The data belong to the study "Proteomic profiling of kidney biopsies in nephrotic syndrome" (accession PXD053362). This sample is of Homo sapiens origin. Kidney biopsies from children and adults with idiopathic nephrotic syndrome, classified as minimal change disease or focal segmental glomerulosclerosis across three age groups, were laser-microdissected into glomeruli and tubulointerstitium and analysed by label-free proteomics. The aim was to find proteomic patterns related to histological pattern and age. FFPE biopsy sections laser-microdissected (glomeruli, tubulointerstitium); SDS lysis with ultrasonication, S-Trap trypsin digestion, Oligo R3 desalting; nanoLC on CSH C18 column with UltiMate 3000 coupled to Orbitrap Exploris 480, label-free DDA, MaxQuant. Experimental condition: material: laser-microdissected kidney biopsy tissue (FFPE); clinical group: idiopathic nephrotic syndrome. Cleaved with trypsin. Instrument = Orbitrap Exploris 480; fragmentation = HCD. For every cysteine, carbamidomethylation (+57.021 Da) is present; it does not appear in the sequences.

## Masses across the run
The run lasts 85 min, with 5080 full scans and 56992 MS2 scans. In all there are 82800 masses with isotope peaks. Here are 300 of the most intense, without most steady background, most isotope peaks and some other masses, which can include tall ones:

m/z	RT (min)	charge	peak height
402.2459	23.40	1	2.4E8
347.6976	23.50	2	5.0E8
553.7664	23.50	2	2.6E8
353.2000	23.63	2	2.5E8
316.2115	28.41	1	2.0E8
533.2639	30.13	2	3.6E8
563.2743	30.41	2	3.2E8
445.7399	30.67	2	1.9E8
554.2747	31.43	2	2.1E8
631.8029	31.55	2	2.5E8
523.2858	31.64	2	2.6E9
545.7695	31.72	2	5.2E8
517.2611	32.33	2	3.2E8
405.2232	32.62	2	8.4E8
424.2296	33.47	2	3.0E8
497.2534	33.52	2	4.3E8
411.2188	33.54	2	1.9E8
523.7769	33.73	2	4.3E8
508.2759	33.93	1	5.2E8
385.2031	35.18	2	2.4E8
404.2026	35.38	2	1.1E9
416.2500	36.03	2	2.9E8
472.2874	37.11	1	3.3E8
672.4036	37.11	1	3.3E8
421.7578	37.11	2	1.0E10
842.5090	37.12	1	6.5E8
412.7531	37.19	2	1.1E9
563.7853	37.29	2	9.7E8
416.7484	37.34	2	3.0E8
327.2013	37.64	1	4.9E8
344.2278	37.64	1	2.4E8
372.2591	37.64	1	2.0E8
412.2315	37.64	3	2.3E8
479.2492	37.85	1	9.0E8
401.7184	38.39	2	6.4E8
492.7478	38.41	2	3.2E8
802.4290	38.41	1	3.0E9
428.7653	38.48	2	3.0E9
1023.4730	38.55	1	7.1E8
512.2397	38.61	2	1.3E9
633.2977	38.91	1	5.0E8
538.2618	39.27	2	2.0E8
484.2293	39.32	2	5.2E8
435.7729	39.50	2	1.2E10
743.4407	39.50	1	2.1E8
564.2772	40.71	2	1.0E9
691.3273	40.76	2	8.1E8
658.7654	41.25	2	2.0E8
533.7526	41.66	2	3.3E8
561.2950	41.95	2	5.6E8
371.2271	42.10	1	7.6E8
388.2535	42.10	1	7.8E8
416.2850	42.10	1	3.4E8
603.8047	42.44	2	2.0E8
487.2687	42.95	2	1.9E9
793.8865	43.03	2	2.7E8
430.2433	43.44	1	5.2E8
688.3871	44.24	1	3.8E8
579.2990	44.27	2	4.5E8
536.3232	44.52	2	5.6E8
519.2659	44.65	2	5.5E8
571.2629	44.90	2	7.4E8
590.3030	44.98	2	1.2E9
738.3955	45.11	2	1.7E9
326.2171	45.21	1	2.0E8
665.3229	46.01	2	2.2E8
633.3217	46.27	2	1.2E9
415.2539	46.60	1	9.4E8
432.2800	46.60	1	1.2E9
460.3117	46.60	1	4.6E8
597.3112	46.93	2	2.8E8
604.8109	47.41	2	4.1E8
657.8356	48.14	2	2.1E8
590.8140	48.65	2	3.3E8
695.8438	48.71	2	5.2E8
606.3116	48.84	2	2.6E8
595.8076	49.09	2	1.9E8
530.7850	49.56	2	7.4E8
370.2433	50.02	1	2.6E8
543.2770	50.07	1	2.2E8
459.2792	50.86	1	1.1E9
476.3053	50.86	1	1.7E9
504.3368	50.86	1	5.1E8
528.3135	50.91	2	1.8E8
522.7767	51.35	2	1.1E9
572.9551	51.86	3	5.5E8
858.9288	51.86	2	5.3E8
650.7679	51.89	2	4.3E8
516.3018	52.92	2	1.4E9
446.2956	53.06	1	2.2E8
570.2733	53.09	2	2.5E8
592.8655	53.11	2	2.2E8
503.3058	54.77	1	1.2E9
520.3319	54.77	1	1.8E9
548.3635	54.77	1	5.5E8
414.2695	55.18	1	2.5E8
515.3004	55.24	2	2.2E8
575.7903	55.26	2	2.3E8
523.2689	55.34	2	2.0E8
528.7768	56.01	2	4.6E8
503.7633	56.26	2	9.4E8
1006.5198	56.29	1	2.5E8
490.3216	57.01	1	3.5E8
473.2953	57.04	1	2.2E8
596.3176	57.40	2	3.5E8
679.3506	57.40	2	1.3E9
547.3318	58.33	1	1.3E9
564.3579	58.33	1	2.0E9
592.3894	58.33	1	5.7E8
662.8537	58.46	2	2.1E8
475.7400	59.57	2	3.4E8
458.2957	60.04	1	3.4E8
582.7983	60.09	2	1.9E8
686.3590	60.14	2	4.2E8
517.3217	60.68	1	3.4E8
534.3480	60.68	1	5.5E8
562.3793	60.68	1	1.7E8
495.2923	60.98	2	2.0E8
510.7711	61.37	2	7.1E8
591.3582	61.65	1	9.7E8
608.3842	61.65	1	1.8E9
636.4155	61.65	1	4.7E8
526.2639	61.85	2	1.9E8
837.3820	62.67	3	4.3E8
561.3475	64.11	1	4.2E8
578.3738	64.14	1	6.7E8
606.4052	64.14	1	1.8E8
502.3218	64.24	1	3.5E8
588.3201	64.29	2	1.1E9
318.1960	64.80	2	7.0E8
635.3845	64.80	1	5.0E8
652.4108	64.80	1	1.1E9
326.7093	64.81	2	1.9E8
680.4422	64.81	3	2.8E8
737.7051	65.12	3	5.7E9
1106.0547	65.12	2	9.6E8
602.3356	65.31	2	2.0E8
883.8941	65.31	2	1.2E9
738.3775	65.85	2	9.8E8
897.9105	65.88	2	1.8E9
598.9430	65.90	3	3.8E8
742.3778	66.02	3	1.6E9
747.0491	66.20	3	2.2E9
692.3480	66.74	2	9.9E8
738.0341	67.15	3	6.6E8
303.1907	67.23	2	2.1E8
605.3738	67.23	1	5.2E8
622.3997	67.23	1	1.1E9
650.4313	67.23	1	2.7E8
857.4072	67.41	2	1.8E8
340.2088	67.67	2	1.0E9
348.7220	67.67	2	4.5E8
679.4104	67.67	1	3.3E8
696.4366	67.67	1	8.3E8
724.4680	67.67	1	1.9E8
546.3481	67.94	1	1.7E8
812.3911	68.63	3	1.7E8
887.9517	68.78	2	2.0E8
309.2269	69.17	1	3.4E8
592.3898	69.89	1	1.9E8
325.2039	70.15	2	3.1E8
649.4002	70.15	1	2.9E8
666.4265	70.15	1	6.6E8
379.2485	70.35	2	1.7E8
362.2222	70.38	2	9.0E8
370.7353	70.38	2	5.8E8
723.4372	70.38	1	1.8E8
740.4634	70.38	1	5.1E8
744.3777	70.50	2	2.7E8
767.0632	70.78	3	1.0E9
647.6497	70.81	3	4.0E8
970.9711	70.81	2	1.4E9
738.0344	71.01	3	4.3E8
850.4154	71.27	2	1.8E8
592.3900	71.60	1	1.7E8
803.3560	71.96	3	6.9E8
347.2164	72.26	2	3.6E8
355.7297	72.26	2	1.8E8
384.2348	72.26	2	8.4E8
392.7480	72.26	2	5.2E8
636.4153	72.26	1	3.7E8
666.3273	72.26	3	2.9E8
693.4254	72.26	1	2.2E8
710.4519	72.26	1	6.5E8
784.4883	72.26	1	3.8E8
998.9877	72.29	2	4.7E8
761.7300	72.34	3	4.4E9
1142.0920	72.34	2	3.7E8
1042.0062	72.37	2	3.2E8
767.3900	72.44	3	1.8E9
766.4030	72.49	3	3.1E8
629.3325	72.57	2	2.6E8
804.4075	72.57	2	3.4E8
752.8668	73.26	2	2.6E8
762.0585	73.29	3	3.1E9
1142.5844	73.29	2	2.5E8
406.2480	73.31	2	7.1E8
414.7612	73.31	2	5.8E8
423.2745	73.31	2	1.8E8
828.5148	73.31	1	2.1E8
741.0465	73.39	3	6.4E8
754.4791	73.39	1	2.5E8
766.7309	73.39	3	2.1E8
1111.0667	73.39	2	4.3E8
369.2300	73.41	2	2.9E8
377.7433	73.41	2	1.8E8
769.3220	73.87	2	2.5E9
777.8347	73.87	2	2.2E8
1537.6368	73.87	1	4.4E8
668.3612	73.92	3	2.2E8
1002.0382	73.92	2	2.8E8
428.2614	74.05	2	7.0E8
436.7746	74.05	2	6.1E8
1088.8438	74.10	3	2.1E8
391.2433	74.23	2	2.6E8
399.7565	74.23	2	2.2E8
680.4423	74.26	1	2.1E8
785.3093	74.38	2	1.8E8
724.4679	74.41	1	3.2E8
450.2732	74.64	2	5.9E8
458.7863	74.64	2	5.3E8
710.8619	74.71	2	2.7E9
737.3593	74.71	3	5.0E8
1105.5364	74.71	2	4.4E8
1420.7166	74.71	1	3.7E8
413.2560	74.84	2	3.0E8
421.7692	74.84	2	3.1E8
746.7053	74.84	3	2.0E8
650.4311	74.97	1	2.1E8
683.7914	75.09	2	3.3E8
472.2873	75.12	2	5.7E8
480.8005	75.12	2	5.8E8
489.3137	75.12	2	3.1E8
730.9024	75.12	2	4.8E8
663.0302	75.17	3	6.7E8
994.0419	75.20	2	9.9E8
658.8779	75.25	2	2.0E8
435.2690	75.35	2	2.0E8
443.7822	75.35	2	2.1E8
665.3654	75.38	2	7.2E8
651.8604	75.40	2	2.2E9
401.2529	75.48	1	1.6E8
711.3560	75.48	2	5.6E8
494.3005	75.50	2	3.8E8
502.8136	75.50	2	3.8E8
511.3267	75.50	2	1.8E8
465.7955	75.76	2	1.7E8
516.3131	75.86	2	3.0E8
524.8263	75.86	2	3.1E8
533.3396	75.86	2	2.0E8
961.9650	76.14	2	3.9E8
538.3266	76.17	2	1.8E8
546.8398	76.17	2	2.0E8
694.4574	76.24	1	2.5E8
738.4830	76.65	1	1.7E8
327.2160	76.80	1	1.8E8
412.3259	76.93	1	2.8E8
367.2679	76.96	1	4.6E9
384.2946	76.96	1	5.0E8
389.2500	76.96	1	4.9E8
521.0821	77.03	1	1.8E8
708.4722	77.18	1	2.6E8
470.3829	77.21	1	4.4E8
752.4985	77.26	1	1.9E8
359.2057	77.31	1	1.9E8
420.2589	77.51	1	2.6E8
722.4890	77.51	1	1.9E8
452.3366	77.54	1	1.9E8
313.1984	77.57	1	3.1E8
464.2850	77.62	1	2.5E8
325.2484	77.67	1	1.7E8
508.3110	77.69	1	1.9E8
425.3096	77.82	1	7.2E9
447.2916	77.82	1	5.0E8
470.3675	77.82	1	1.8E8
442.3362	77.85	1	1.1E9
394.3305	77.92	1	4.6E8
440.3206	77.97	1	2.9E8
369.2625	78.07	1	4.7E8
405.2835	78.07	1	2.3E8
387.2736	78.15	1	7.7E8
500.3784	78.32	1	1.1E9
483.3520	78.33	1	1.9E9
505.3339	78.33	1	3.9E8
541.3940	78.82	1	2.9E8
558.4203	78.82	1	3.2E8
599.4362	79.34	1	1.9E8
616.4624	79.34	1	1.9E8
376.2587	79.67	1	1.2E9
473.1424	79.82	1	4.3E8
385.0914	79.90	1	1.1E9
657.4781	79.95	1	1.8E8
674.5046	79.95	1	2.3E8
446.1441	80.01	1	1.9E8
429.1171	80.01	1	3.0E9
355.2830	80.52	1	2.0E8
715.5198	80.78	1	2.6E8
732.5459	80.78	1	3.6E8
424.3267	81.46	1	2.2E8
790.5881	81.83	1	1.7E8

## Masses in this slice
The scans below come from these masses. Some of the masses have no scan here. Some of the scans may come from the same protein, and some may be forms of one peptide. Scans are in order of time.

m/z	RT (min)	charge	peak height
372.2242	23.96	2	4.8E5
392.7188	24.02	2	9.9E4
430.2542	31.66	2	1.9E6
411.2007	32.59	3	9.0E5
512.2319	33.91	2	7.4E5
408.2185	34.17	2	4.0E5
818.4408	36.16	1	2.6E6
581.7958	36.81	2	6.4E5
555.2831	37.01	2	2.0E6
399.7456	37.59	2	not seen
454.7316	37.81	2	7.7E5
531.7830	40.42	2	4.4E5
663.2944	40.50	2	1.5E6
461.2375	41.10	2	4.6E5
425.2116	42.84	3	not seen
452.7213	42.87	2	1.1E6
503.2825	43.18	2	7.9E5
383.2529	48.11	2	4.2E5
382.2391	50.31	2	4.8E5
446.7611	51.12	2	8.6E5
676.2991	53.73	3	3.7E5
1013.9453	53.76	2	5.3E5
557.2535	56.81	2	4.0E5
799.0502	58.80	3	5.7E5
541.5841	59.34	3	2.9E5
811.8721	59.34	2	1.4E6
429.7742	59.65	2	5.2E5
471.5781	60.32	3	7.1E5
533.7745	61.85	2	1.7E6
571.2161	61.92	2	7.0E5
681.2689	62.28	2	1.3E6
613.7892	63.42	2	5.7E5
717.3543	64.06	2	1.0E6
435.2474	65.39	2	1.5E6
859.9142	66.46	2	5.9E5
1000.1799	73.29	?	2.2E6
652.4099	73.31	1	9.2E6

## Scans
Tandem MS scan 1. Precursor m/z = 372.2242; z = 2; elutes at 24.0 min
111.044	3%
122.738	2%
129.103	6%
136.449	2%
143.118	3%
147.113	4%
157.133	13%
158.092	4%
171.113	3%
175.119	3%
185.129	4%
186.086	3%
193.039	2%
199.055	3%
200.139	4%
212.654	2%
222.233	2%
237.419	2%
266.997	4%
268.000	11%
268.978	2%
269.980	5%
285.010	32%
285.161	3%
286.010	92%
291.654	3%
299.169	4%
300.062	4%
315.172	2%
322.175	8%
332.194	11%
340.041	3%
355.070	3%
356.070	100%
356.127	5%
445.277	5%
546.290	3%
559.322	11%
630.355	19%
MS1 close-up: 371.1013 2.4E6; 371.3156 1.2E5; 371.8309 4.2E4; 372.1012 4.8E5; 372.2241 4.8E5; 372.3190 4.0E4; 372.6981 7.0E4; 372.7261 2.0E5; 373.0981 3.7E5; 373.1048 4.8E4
First choice: LANIGQK, probability 0.98
What each peak is:
  630.36 y6
  157.13 a2
  332.19 y3
  559.32 y5
  129.10 y1-H2O
  445.28 y4
  299.17 b3
  147.11 y1
  185.13 b2
  315.17 y3-NH3

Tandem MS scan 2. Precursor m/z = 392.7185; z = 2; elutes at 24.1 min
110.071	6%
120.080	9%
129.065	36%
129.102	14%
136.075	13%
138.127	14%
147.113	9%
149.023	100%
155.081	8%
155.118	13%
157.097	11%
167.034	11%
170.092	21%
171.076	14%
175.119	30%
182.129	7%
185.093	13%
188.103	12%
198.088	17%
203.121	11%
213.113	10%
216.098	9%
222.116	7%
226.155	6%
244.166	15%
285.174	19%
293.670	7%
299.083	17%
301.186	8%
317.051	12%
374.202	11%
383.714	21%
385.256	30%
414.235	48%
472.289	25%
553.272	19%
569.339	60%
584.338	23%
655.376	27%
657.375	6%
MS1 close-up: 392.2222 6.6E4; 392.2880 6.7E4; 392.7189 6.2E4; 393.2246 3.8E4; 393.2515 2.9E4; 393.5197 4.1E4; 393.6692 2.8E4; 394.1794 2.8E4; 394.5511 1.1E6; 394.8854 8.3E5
First choice: QSPSPLR, probability 0.85; alternatively QSPSPIR, probability 0.10
What each peak is, taking the likeliest candidate:
  569.34 y5
  385.26 y3
  175.12 y1
  472.29 y4
  383.71 p-H2O 2+
  285.17 y5 2+
  198.09 b2-H2O
  188.10 a2
  216.10 b2

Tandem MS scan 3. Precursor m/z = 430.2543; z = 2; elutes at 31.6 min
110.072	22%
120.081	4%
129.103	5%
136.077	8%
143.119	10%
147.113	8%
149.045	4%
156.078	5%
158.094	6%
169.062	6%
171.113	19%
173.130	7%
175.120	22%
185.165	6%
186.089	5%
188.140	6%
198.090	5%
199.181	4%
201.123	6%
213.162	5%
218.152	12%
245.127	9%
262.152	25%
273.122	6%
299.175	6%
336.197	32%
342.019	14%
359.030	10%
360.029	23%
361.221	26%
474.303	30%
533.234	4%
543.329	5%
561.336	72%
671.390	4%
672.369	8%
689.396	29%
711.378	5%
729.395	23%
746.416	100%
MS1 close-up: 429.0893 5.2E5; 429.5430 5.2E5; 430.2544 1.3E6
First choice: LGQSLVSR, probability 0.99
What each peak is:
  746.42 y7
  561.34 y5
  336.20 y6-H2O 2+
  474.30 y4
  689.40 y6
  361.22 y3
  262.15 y2
  729.40 y7-NH3
  175.12 y1
  171.11 b2
  143.12 a2
  245.13 y2-NH3
  672.37 y6-NH3
  173.13 internal SL-CO
  273.12 internal GQS
  185.17 internal LV-CO
  201.12 internal SL
  299.18 b3
  158.09 y1-NH3
  213.16 internal LV
  186.09 internal GQ
  543.33 y5-H2O
  671.39 y6-H2O

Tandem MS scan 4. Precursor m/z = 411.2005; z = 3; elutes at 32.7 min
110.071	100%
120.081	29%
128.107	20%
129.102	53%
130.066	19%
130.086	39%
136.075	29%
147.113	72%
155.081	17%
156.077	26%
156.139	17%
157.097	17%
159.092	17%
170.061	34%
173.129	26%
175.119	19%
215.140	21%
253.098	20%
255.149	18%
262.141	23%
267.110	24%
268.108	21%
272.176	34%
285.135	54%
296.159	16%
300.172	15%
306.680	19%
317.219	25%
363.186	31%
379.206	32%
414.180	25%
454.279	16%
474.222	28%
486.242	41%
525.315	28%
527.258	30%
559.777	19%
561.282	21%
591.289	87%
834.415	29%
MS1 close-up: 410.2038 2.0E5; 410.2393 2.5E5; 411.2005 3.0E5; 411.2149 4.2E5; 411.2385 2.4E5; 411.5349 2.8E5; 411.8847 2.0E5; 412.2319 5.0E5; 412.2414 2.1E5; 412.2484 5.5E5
First choice: VTMATHPDGFR, probability 0.90
What each peak is:
  110.07 imm. H
  591.29 y5
  486.24 b5-H2O
  379.21 y3
  120.08 imm. F
  173.13 a2
  175.12 y1

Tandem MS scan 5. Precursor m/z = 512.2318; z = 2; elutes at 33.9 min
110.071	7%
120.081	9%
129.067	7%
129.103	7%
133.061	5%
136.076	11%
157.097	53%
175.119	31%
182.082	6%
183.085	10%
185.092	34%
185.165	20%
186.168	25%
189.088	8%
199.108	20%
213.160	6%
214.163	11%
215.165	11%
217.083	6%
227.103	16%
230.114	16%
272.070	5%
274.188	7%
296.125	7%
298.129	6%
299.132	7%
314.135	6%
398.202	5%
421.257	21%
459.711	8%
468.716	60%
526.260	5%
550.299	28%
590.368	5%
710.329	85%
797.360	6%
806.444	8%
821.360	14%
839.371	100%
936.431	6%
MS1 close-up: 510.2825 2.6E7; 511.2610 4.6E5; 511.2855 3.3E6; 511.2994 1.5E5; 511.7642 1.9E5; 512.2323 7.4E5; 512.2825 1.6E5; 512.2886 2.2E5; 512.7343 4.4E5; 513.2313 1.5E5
First choice: SPECEFVR, probability 0.99
What each peak is:
  839.37 y6
  710.33 y5
  468.72 y7 2+
  157.10 a2
  185.09 b2
  175.12 y1
  550.30 y4
  421.26 y3
  199.11 internal PE-CO
  227.10 internal PE
  821.36 y6-H2O
  120.08 imm. F
  459.71 y7-H2O 2+
  274.19 y2
  296.13 b3-H2O
  936.43 y7
  314.14 b3

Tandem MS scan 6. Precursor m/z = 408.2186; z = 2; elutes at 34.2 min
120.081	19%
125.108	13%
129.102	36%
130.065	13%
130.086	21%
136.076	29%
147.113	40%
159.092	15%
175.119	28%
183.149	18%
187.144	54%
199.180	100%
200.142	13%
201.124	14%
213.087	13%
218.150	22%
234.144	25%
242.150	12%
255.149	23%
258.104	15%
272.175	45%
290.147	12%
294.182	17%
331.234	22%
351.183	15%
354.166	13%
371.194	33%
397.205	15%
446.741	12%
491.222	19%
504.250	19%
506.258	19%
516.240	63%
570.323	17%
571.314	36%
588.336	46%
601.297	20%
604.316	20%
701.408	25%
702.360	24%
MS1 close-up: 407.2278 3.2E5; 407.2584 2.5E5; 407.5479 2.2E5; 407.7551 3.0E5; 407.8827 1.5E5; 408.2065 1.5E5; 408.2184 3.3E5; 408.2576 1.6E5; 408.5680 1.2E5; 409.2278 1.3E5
First choice: LTGFYSK, probability 0.98
What each peak is:
  187.14 a2
  147.11 y1
  129.10 y1-H2O
  136.08 imm. Y
  234.14 y2
  702.36 y6
  130.09 y1-NH3
  601.30 y5
  120.08 imm. F
  397.21 y3

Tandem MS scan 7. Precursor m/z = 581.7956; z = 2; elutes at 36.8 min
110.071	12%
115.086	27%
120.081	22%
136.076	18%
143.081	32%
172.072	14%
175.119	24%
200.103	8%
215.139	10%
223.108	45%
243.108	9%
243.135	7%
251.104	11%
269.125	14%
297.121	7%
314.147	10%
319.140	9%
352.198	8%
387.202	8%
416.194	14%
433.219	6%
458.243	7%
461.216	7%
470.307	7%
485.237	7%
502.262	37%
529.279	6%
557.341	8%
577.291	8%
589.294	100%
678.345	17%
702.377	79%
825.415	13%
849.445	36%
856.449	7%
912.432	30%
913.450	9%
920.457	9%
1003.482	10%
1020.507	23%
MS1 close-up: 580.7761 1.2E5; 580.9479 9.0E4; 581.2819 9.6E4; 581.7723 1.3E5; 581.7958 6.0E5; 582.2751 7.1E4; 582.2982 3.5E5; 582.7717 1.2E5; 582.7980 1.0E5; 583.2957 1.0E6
First choice: AAGNFISPTER, probability 0.99
What each peak is:
  589.29 y5
  702.38 y6
  502.26 y4
  849.45 y7
  143.08 b2
  115.09 a2
  175.12 y1
  1020.51 y9
  120.08 imm. F
  172.07 internal GN
  314.15 b4
  1003.48 y9-NH3
  243.11 internal AGN
  319.14 internal GNF
  200.10 b3
  387.20 y3-H2O
  461.22 b5
  485.24 y4-NH3
  297.12 b4-NH3
  433.22 a5

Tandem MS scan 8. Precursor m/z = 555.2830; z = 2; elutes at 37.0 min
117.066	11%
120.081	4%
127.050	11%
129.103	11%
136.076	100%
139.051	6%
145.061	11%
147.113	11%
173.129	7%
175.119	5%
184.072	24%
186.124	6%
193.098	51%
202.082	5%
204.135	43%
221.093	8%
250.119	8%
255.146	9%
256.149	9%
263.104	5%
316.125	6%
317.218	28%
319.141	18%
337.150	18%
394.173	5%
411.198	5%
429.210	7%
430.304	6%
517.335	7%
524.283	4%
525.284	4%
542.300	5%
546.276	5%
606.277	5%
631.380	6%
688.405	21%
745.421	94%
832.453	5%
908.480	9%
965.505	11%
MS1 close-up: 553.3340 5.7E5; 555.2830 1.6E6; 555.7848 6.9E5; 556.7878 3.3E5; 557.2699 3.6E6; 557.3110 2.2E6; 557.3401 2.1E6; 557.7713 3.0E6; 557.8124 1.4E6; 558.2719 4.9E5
First choice: GSGYGGNSLLGK, probability 0.99
What each peak is:
  136.08 imm. Y
  745.42 y8
  193.10 internal GY-CO
  204.14 y2
  317.22 y3
  184.07 b3-H2O
  688.41 y7
  965.51 y10
  129.10 y1-H2O
  145.06 b2
  117.07 a2
  127.05 b2-H2O
  147.11 y1
  908.48 y9
  221.09 internal GY
  517.34 y5
  316.13 internal GGNS
  631.38 y6
  430.30 y4
  186.12 y2-H2O
  202.08 b3
  546.28 p-H2O 2+

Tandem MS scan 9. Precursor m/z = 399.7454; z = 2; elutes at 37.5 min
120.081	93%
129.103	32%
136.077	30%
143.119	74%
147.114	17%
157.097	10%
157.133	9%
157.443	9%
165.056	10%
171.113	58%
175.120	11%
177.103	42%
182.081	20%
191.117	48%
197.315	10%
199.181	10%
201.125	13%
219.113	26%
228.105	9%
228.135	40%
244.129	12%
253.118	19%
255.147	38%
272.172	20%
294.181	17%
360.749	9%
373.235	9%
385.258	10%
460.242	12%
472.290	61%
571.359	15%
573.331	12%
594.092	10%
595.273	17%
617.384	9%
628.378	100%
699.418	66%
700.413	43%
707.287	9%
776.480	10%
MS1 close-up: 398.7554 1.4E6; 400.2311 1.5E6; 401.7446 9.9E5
First choice: AVGVSLPR, probability 0.98
What each peak is:
  628.38 y6
  143.12 a2
  472.29 y4
  171.11 b2
  228.14 b3
  255.15 y2-NH3
  272.17 y2
  571.36 y5
  244.13 internal GVS
  175.12 y1
  385.26 y3

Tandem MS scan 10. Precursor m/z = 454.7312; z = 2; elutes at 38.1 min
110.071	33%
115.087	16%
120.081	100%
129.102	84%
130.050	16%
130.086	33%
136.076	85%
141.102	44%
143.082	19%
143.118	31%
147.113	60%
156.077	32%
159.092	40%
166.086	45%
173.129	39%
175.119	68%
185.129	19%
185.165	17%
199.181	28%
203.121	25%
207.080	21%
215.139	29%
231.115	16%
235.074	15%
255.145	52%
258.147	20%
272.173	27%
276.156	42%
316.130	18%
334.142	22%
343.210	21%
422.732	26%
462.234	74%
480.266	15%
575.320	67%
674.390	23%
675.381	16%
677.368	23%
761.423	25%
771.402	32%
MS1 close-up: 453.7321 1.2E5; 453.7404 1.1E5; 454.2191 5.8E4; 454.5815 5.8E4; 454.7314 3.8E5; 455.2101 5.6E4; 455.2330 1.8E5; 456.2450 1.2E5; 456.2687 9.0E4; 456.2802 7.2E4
First choice: M(ox)SVIWEK, probability 0.99
What each peak is:
  129.10 y1-H2O
  462.23 y3
  575.32 y4
  147.11 y1
  276.16 y2
  159.09 imm. W
  130.09 y1-NH3
  422.73 p-CH4SO 2+
  761.42 y6
  674.39 y5
  334.14 b3
  207.08 a2
  258.15 y2-H2O
  316.13 b3-H2O
  235.07 b2

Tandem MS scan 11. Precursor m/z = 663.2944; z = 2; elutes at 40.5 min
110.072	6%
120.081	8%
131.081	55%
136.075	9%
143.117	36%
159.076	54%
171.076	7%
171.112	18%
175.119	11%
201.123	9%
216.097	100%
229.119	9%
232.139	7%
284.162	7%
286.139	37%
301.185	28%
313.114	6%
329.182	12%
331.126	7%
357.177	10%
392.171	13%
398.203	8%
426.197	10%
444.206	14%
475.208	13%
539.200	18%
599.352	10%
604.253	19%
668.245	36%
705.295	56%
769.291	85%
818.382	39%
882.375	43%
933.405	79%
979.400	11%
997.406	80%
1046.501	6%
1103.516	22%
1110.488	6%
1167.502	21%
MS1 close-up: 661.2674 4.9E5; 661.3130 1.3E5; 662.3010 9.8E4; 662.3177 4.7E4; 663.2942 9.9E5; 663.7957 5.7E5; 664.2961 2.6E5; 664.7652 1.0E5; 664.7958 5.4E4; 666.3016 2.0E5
First choice: SAGLDLTEM(ox)CGR, probability 0.99
What each peak is:
  216.10 b3
  769.29 y6
  997.41 y8
  933.41 y8-CH4SO
  705.30 y6-CH4SO
  131.08 a2
  159.08 b2
  882.38 y7
  818.38 y7-CH4SO
  286.14 internal GLD
  668.25 y5
  143.12 internal GL-CO
  301.19 a4
  1103.52 y10-CH4SO
  1167.50 y10
  171.11 internal GL
  539.20 y4
  444.21 b5
  475.21 y4-CH4SO
  392.17 y3
  329.18 b4
  175.12 y1
  979.40 y8-H2O
  426.20 b5-H2O
  357.18 internal AGLD
  201.12 internal LD-CO
  229.12 internal LD
  232.14 y2
  1110.49 y9

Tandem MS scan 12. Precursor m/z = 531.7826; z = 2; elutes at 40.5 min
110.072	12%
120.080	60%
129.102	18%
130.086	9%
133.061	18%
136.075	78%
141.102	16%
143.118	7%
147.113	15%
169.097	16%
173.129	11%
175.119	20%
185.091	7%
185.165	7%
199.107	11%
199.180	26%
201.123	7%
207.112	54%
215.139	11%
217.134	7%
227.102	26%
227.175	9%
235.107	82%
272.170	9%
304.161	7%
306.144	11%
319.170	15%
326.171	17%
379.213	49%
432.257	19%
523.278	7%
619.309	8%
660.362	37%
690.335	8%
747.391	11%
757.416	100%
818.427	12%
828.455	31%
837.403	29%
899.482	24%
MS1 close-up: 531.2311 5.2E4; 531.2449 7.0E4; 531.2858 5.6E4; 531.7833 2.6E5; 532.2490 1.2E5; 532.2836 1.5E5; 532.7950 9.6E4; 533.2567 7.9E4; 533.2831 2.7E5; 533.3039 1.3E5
First choice: YAAPEVISGR, probability 0.99
What each peak is:
  757.42 y7
  235.11 b2
  136.08 imm. Y
  207.11 a2
  379.21 y7 2+
  660.36 y6
  828.46 y8
  227.10 internal PE
  899.48 y9
  175.12 y1
  432.26 y4
  326.17 internal PEV
  141.10 internal AP-CO
  169.10 internal AP
  319.17 y3
  173.13 internal IS-CO
  306.14 b3
  199.11 internal PE-CO
  201.12 internal IS

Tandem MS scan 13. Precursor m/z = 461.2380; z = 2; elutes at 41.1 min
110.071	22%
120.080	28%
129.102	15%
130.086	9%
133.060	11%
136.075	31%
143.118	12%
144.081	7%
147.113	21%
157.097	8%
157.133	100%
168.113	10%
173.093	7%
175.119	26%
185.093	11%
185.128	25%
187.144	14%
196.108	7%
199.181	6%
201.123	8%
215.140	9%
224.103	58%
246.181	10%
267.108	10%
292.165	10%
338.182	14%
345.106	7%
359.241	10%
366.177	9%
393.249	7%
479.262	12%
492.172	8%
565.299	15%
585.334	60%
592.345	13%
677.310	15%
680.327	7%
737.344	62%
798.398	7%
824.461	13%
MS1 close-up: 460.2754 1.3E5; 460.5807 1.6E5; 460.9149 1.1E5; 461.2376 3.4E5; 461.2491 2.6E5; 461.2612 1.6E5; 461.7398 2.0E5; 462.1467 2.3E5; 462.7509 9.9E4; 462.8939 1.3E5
First choice: ALGDGDFVK, probability 0.99
What each peak is:
  157.13 a2
  737.34 y7
  120.08 imm. F
  185.13 b2
  147.11 y1
  129.10 y1-H2O
  565.30 y5
  246.18 y2
  130.09 y1-NH3
  393.25 y3
  680.33 y6
  345.11 internal GDGD

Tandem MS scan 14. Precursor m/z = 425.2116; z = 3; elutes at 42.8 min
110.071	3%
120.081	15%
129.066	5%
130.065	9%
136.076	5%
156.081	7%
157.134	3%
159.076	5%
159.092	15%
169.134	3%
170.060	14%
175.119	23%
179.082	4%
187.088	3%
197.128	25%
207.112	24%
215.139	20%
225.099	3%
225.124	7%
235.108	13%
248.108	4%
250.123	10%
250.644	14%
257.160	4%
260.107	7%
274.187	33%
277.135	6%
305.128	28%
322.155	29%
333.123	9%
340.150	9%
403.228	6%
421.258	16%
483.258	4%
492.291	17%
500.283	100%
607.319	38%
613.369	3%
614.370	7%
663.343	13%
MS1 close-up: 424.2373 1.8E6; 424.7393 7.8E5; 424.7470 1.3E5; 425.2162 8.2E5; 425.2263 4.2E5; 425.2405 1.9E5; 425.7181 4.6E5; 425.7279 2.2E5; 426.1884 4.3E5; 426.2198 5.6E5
First choice: QLKDECPEVR, probability 0.90
What each peak is:
  500.28 y4
  274.19 y2
  175.12 y1
  250.64 y4 2+
  225.12 b2-NH3
  403.23 y3
  483.26 y4-NH3
  257.16 y2-NH3

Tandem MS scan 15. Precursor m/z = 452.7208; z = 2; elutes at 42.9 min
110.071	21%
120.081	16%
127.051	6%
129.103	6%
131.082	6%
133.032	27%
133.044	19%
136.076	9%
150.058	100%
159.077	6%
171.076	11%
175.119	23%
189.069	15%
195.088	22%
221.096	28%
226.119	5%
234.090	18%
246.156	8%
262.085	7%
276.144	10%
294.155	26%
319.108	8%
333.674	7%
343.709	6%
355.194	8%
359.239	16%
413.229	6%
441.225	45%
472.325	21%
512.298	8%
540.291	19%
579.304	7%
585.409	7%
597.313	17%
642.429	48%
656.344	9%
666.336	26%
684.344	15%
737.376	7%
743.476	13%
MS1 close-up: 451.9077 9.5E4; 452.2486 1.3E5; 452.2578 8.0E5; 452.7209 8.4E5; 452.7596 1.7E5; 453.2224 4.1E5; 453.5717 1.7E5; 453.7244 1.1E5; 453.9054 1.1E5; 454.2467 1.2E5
First choice: HGVFVGSAM, probability 0.99
What each peak is:
  150.06 y1
  441.23 b4
  221.10 y2
  666.34 b7-H2O
  294.16 b3
  195.09 b2
  110.07 imm. H
  540.29 b5
  597.31 b6
  120.08 imm. F
  684.34 b7
  276.14 b3-H2O
  512.30 a5
  333.67 b7-H2O 2+
  737.38 b8-H2O
  579.30 b6-H2O
  413.23 a4
  131.08 internal SA-CO
  159.08 internal SA

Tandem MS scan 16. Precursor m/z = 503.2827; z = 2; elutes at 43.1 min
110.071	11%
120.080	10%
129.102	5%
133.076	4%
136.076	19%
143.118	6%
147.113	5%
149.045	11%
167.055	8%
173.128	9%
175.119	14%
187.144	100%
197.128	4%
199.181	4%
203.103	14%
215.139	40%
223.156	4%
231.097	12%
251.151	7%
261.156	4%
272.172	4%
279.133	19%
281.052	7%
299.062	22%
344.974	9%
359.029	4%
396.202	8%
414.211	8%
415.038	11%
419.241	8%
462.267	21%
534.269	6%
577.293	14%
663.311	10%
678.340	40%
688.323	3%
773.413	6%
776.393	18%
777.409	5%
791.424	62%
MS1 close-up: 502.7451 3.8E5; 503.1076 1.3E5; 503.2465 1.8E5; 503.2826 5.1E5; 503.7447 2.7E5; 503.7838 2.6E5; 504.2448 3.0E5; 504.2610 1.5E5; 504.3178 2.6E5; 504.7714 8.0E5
First choice: TLLTDSSIR, probability 0.99
What each peak is:
  187.14 a2
  791.42 y7
  215.14 b2
  678.34 y6
  462.27 y4
  175.12 y1
  577.29 y5
  773.41 y7-H2O
  197.13 b2-H2O

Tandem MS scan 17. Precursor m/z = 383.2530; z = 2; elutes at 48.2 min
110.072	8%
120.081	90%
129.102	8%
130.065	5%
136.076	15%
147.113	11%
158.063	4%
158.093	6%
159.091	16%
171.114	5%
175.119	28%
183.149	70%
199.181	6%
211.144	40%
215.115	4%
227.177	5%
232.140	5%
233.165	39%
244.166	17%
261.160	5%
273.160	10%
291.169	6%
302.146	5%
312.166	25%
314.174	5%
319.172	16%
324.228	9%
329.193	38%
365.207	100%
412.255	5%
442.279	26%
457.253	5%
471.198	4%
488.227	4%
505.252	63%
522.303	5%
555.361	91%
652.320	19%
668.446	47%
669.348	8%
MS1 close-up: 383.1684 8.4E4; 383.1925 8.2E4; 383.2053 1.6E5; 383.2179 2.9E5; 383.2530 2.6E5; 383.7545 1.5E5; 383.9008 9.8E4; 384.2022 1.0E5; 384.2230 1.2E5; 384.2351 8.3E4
First choice: PLLLPGR, probability 0.99
What each peak is:
  555.36 y5
  183.15 a2
  668.45 y6
  211.14 b2
  329.19 y3
  175.12 y1
  442.28 y4
  312.17 y3-NH3
  324.23 b3
  158.09 y1-NH3
  199.18 internal LL-CO
  227.18 internal LL
  232.14 y2
  215.12 y2-NH3

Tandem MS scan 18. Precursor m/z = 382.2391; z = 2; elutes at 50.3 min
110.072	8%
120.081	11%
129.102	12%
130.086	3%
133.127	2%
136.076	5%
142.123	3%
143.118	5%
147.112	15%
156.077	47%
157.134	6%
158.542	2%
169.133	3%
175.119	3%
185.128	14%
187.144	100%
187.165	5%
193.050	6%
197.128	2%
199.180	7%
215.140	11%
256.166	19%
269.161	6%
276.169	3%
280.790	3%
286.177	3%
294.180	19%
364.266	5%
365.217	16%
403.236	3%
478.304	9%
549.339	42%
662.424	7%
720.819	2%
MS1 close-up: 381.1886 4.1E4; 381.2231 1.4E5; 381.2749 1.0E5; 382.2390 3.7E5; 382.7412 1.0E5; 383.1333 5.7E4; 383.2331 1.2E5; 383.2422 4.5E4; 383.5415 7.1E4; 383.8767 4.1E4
First choice: TLALAFK, probability 0.99
What each peak is:
  187.14 a2
  549.34 y5
  294.18 y2
  256.17 internal ALA
  365.22 y3
  147.11 y1
  185.13 internal LA
  129.10 y1-H2O
  120.08 imm. F
  215.14 b2
  478.30 y4
  662.42 y6
  157.13 internal LA-CO
  286.18 b3
  276.17 y2-H2O
  130.09 y1-NH3
  403.24 internal ALAF
  197.13 b2-H2O

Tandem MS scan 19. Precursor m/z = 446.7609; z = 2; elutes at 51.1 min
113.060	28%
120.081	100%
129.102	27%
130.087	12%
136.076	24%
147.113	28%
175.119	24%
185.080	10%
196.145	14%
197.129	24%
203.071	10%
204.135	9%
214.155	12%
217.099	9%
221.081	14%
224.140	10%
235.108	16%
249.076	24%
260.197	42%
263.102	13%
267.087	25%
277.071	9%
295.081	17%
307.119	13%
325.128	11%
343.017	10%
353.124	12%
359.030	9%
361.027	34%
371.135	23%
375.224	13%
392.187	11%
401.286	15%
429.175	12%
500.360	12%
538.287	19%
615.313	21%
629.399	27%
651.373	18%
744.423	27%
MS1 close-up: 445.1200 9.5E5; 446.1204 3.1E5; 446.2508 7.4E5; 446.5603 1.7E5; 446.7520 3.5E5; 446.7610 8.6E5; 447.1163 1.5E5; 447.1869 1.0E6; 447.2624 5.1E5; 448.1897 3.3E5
First choice: QLLYDLK, probability 0.99
What each peak is:
  260.20 y2
  147.11 y1
  129.10 y1-H2O
  136.08 imm. Y
  615.31 b5-H2O
  538.29 y4
  651.37 y5
  375.22 y3
  214.16 a2
  130.09 y1-NH3
  224.14 b2-H2O

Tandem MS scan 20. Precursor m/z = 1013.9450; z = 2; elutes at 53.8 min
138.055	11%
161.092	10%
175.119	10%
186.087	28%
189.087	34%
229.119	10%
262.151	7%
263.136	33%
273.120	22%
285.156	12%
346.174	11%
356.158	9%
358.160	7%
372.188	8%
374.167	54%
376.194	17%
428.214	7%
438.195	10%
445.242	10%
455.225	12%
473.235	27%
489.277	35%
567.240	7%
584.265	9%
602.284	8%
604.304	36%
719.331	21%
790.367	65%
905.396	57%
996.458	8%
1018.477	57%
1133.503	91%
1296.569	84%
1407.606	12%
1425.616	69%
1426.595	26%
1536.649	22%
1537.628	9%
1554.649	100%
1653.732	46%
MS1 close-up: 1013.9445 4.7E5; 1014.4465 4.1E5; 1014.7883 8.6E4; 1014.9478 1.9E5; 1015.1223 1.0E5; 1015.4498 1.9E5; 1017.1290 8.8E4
First choice: TSGQVEEYDLDADDINSR, probability 0.99
What each peak is:
  1554.65 y13
  1133.50 y10
  1296.57 y11
  1425.62 y12
  790.37 y7
  1018.48 y9
  905.40 y8
  374.17 b4
  1653.73 y14
  604.30 y5
  489.28 y4
  189.09 b2
  186.09 internal GQ
  473.24 b5
  1536.65 y13-H2O
  273.12 internal SGQ
  719.33 y6
  376.19 y3
  1407.61 y12-H2O
  285.16 internal GQV
  455.23 b5-H2O
  346.17 a4
  175.12 y1
  445.24 a5
  161.09 a2
  229.12 internal VE
  584.27 b6-H2O
  356.16 b4-H2O
  1537.63 y13-NH3
  602.28 b6
  372.19 internal SGQV
  262.15 y2
  358.16 internal VEE

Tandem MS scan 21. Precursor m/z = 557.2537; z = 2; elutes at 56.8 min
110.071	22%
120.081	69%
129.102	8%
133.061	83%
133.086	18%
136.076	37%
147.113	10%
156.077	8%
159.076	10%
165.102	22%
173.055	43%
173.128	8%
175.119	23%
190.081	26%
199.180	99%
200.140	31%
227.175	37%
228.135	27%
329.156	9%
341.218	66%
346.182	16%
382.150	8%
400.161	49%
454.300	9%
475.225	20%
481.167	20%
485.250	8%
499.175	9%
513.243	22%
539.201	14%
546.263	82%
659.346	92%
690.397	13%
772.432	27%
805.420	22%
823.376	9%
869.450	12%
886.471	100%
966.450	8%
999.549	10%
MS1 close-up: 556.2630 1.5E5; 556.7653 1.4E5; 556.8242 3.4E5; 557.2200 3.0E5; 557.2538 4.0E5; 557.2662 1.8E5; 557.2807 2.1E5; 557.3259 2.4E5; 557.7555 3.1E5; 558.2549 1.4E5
First choice: FDHIFYTGN, probability 0.99
What each peak is:
  133.06 y1
  120.08 imm. F
  400.16 b3
  173.06 y2-NH3
  136.08 imm. Y
  190.08 y2
  513.24 b4
  110.07 imm. H
  823.38 b6
  485.25 a4
  382.15 b3-H2O

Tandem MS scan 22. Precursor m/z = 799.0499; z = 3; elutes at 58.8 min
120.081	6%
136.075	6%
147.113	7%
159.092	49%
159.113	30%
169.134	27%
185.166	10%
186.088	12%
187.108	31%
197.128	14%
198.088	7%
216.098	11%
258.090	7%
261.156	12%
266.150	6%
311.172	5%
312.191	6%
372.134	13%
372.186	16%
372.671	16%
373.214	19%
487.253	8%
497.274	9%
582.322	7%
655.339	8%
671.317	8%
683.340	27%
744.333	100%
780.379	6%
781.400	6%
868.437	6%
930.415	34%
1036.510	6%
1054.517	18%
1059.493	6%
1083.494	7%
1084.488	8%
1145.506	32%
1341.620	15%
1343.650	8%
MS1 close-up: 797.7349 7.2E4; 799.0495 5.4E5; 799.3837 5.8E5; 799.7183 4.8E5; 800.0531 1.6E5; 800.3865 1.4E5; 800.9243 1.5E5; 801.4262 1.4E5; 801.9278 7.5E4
First choice: SVGQPLTGQGEPVSQWPCNPEK, probability 0.99
What each peak is:
  744.33 y6
  159.09 imm. W
  930.42 y7
  1145.51 y9
  187.11 b2
  159.11 a2
  169.13 internal PV-CO
  373.21 y3
  1054.52 b11
  372.19 b4
  372.67 y6 2+
  1341.62 y11
  197.13 internal PV
  372.13 internal PCN
  186.09 internal GQ
  216.10 internal SQ
  497.27 internal PLTGQ
  487.25 y4
  671.32 y11 2+
  258.09 internal PC
  147.11 y1
  582.32 b6
  198.09 internal SQ-H2O
  1036.51 b11-H2O
  312.19 internal PLT
  868.44 b9

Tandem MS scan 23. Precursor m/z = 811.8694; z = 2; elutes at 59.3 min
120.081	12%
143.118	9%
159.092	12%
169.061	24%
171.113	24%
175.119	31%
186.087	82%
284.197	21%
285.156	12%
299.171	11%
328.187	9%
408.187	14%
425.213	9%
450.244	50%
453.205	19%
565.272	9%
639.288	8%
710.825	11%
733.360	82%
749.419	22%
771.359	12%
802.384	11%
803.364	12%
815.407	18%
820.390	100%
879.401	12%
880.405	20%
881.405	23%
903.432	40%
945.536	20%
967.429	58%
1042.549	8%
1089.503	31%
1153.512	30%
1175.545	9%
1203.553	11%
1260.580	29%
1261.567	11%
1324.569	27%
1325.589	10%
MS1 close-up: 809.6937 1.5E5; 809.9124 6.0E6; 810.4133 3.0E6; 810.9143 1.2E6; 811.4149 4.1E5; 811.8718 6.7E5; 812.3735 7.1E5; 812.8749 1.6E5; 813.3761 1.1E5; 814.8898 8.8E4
First choice: GQLGNWM(ox)SPADFQR, probability 0.99
What each peak is:
  820.39 y7
  733.36 y6
  186.09 b2
  967.43 y8
  450.24 y3
  903.43 y8-CH4SO
  175.12 y1
  1089.50 y9-CH4SO
  1153.51 y9
  1260.58 y11-CH4SO
  1324.57 y11
  171.11 internal LG
  169.06 b2-NH3
  453.21 b5-NH3
  159.09 imm. W
  285.16 internal LGN
  120.08 imm. F
  299.17 b3
  1203.55 y10-CH4SO
  802.38 y7-H2O
  710.83 y12-NH3 2+
  565.27 y4
  143.12 internal LG-CO
  639.29 b6-NH3

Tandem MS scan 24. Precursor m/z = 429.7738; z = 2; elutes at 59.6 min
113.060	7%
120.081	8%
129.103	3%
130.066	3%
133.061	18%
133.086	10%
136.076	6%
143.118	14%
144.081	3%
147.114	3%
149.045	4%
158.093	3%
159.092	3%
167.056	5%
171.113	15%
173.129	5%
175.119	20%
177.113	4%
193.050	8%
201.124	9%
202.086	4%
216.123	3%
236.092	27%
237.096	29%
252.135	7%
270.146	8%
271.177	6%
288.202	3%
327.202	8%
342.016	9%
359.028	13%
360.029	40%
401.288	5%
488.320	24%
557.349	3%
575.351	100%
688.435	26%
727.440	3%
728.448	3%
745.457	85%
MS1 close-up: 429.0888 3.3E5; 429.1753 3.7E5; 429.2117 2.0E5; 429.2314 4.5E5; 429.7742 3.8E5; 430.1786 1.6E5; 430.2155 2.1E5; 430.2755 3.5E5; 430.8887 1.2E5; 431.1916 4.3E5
First choice: LGISSLIR, probability 0.99
What each peak is:
  575.35 y5
  745.46 y7
  688.44 y6
  488.32 y4
  175.12 y1
  171.11 b2
  143.12 a2
  201.12 internal IS
  271.18 y2-NH3
  401.29 y3
  173.13 internal IS-CO
  288.20 y2
  158.09 y1-NH3
  727.44 y7-H2O

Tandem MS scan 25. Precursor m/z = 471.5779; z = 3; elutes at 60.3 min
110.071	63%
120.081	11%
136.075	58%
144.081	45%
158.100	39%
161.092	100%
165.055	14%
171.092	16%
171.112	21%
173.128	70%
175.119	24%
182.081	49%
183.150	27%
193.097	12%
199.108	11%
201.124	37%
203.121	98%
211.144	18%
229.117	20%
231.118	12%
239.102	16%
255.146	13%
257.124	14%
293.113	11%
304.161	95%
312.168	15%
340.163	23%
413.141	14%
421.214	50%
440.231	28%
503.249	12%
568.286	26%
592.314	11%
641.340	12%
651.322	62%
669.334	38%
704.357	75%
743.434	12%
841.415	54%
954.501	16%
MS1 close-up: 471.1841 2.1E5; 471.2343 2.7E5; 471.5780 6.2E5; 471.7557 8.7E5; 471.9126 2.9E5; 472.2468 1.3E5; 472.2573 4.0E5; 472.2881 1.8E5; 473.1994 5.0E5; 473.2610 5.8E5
First choice: MVDIIHSVVDER, probability 0.99
What each peak is:
  203.12 a2
  304.16 y2
  704.36 y6
  110.07 imm. H
  841.42 y7
  421.21 y7 2+
  175.12 y1
  954.50 y8
  231.12 b2
  641.34 y11 2+

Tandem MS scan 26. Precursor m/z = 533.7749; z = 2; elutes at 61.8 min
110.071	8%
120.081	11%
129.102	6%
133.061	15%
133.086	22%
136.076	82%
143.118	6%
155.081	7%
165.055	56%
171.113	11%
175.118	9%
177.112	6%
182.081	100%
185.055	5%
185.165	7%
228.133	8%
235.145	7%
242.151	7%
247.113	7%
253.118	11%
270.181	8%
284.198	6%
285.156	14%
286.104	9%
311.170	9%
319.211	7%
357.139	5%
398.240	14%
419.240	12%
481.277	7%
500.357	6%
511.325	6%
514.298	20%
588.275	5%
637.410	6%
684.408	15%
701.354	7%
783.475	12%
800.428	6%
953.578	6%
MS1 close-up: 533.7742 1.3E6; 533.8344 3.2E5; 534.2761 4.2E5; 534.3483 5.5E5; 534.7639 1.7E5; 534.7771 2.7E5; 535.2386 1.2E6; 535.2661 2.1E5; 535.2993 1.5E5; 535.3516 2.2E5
First choice: IGVQLTDSAY, probability 0.99
What each peak is:
  182.08 y1
  136.08 imm. Y
  398.24 b4
  285.16 internal GVQ
  253.12 y2
  171.11 b2
  270.18 b3
  228.13 internal VQ
  242.15 internal QL
  511.33 b5
  143.12 a2

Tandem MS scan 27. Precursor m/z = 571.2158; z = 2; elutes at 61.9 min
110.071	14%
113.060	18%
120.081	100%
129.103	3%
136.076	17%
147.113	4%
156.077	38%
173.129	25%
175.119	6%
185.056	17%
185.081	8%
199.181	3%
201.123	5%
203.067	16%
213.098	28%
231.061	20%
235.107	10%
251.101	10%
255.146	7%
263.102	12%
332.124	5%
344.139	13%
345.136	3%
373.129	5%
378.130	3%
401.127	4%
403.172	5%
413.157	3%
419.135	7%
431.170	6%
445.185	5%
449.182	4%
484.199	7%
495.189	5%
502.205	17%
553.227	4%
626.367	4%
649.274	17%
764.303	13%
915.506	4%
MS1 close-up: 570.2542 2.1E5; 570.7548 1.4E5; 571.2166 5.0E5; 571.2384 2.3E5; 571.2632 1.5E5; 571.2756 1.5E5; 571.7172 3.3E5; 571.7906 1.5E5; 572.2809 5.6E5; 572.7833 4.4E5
First choice: DDFDFGTMGH, probability 0.99
What each peak is:
  120.08 imm. F
  156.08 y1
  213.10 y2
  231.06 b2
  502.21 y5
  649.27 y6
  203.07 a2
  110.07 imm. H
  344.14 y3
  764.30 y7
  263.10 internal DF
  235.11 internal DF-CO
  484.20 y5-H2O
  445.19 y4
  378.13 b3

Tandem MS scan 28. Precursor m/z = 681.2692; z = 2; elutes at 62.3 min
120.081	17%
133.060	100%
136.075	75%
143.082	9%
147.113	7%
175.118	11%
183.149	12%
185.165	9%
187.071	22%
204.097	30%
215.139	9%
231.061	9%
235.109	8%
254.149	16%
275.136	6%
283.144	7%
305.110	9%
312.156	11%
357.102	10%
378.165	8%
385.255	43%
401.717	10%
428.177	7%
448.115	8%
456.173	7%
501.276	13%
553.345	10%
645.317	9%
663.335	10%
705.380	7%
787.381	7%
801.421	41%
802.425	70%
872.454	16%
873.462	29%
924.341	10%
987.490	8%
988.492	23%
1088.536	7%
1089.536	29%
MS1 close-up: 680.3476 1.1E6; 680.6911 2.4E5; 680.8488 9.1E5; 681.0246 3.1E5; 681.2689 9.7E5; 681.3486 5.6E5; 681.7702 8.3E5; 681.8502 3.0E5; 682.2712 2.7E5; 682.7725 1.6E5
First choice: DDGCVTEFYAAN, probability 0.99
What each peak is:
  133.06 y1
  136.08 imm. Y
  204.10 y2
  187.07 y2-NH3
  120.08 imm. F
  924.34 b8
  231.06 b2
  378.17 internal TEF
  448.12 b4
  275.14 y3

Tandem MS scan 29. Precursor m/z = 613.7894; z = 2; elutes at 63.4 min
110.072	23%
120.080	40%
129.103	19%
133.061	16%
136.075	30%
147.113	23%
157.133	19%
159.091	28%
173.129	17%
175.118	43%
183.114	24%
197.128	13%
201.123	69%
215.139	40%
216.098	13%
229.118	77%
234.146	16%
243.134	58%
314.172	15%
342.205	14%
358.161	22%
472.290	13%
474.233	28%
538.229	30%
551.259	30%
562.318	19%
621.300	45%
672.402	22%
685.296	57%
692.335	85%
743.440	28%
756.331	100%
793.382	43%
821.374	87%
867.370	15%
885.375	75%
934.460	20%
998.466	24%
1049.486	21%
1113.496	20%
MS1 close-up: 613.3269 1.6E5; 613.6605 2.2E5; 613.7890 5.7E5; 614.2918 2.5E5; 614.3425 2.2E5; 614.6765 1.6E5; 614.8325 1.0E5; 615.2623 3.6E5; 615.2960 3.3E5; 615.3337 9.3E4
First choice: LDIEAFTM(ox)DR, probability 0.99
What each peak is:
  756.33 y6
  821.37 y7-CH4SO
  692.34 y6-CH4SO
  229.12 b2
  885.38 y7
  201.12 a2
  243.13 internal IE
  685.30 y5
  621.30 y5-CH4SO
  175.12 y1
  120.08 imm. F
  215.14 internal IE-CO
  538.23 y4
  474.23 y4-CH4SO
  998.47 y8
  358.16 internal DIE
  1049.49 y9-CH4SO
  934.46 y8-CH4SO
  1113.50 y9
  314.17 internal IEA
  867.37 y7-H2O
  342.21 b3

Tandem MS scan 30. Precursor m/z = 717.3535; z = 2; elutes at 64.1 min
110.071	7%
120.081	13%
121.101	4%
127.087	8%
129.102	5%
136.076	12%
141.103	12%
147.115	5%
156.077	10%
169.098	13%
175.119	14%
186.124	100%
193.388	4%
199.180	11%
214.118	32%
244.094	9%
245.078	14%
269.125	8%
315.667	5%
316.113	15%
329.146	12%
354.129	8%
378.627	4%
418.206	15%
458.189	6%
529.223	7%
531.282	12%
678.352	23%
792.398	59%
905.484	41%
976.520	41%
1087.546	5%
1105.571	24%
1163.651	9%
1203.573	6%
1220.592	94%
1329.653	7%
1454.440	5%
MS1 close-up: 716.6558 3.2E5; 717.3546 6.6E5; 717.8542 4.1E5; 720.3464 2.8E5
First choice: NVDEAINFINER, probability 0.99
What each peak is:
  186.12 a2
  1220.59 y10
  792.40 y6
  905.48 y7
  976.52 y8
  214.12 b2
  1105.57 y9
  678.35 y5
  418.21 y3
  316.11 internal DEA
  245.08 internal DE
  175.12 y1
  120.08 imm. F
  531.28 y4
  329.15 b3
  244.09 internal NE
  529.22 b5
  458.19 b4
  1203.57 y10-NH3
  1087.55 y9-H2O

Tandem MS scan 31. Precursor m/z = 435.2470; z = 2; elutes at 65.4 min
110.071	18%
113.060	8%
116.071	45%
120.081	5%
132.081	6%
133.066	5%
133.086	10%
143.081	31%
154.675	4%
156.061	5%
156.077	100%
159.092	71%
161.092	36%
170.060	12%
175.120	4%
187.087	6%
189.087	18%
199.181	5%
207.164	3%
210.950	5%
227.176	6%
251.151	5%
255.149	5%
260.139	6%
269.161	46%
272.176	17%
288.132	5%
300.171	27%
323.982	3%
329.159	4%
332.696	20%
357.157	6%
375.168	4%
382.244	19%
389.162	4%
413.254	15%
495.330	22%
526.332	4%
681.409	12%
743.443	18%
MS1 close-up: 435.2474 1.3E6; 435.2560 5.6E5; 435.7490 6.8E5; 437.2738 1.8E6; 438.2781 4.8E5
First choice: STWLILH, probability 0.99
What each peak is:
  156.08 y1
  159.09 imm. W
  269.16 y2
  161.09 a2
  300.17 internal WL
  495.33 y4
  382.24 y3
  110.07 imm. H
  189.09 b2
  272.18 internal WL-CO
  413.25 internal WLI
  681.41 y5
  227.18 internal LI
  260.14 internal TW-CO
  357.16 b3-H2O
  251.15 y2-H2O
  199.18 internal LI-CO
  288.13 internal TW
  375.17 b3

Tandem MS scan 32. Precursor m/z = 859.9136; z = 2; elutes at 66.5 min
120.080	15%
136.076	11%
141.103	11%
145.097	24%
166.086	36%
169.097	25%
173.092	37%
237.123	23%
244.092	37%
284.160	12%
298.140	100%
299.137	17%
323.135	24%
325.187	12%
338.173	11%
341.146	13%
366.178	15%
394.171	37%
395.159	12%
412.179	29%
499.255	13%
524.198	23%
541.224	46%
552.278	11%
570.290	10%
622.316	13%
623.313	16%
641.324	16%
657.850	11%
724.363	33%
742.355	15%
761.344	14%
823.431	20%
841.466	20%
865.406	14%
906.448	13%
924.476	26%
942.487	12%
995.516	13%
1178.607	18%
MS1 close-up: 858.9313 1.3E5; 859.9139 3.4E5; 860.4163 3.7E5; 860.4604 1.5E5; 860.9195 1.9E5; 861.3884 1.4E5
First choice: ENPAEPGAVTGSATVTAF, probability 0.90
What each peak is:
  298.14 internal PAE
  541.22 b5
  244.09 b2
  394.17 b4-H2O
  166.09 y1
  412.18 b4
  323.14 b3-H2O
  237.12 y2
  524.20 b5-NH3
  1178.61 y13
  120.08 imm. F
  865.41 b9
  341.15 b3
  325.19 internal PGAV
  395.16 b4-NH3
  338.17 y3

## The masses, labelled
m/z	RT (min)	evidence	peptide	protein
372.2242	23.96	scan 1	LANIGQK	ASS1 (or a close relative)
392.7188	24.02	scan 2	QSPSPLR	TTN (or a close relative)
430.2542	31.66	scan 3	LGQSLVSR	ASPDH
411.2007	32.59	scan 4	VTMATHPDGFR	ASPDH
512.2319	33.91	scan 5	SPECEFVR	ASS1
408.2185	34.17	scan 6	LTGFYSK	MT-ND5
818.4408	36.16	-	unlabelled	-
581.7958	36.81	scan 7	AAGNFISPTER	DECR1
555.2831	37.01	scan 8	GSGYGGNSLLGK	PCK2 (or a close relative)
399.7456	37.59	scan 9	AVGVSLPR	TTN
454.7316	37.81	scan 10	M(ox)SVIWEK	DPYS
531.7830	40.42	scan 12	YAAPEVISGR	PRKAA1 (or a close relative)
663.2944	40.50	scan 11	SAGLDLTEM(ox)CGR	ECI1
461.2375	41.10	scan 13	ALGDGDFVK	PCK2
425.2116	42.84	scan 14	QLKDECPEVR	PPP2R1A
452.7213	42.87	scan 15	HGVFVGSAM	PCK2
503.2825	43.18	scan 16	TLLTDSSIR	XPNPEP2
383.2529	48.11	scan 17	PLLLPGR	NNT
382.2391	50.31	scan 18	TLALAFK	MTHFS
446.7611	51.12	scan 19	QLLYDLK	MTHFD1
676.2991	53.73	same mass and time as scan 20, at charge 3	TSGQVEEYDLDADDINSR	AQP1
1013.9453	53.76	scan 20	TSGQVEEYDLDADDINSR	AQP1
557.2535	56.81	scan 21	FDHIFYTGN	ALDH3A2
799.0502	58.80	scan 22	SVGQPLTGQGEPVSQWPCNPEK	PCK2
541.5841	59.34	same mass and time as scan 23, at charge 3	GQLGNWM(ox)SPADFQR	PCK2
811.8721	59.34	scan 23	GQLGNWM(ox)SPADFQR	PCK2
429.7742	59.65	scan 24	LGISSLIR	AGL
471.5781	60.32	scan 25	MVDIIHSVVDER	PCCB
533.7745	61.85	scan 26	IGVQLTDSAY	PCK2
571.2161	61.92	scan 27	DDFDFGTMGH	NNT
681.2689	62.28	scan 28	DDGCVTEFYAAN	TINAG
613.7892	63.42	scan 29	LDIEAFTM(ox)DR	ASS1
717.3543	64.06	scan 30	NVDEAINFINER	ALDH3A2
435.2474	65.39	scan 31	STWLILH	CYB5A
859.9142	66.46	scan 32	ENPAEPGAVTGSATVTAF	ASPDH
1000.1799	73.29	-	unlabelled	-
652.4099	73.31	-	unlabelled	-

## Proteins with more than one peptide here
- Scans 1, 5 and 29: 3 peptides of Argininosuccinate synthase (ASS1, P00966). These scans cover residues 35-41, 295-304 and 328-335 of its 412 residues. 1 of the peptides could also come from a close relative.
- Scans 2 and 9: 2 peptides of Titin (TTN, Q8WZ42). These scans cover residues 281-287 and 19805-19812 of its 34350 residues. 1 of the peptides could also come from a close relative.
- Scans 3, 4 and 32: 3 peptides of Aspartate dehydrogenase domain-containing protein (ASPDH, A6ND91). These scans cover residues 17-24, 148-158 and 247-264 of its 283 residues.
- Scans 8, 13, 15, 22, 23 and 26: 6 peptides of Phosphoenolpyruvate carboxykinase [GTP], mitochondrial (PCK2, Q16822). These scans cover residues 129-142, 174-183, 201-209, 213-234, 250-261 and 470-478 of its 640 residues. 1 of the peptides could also come from a close relative.
- Scans 17 and 27: 2 peptides of NAD(P) transhydrogenase, mitochondrial (NNT, Q13423). These scans cover residues 412-421 and 771-777 of its 1086 residues.
- Scans 21 and 30: 2 peptides of Aldehyde dehydrogenase family 3 member A2 (ALDH3A2, P51648). These scans cover residues 178-186 and 344-355 of its 485 residues.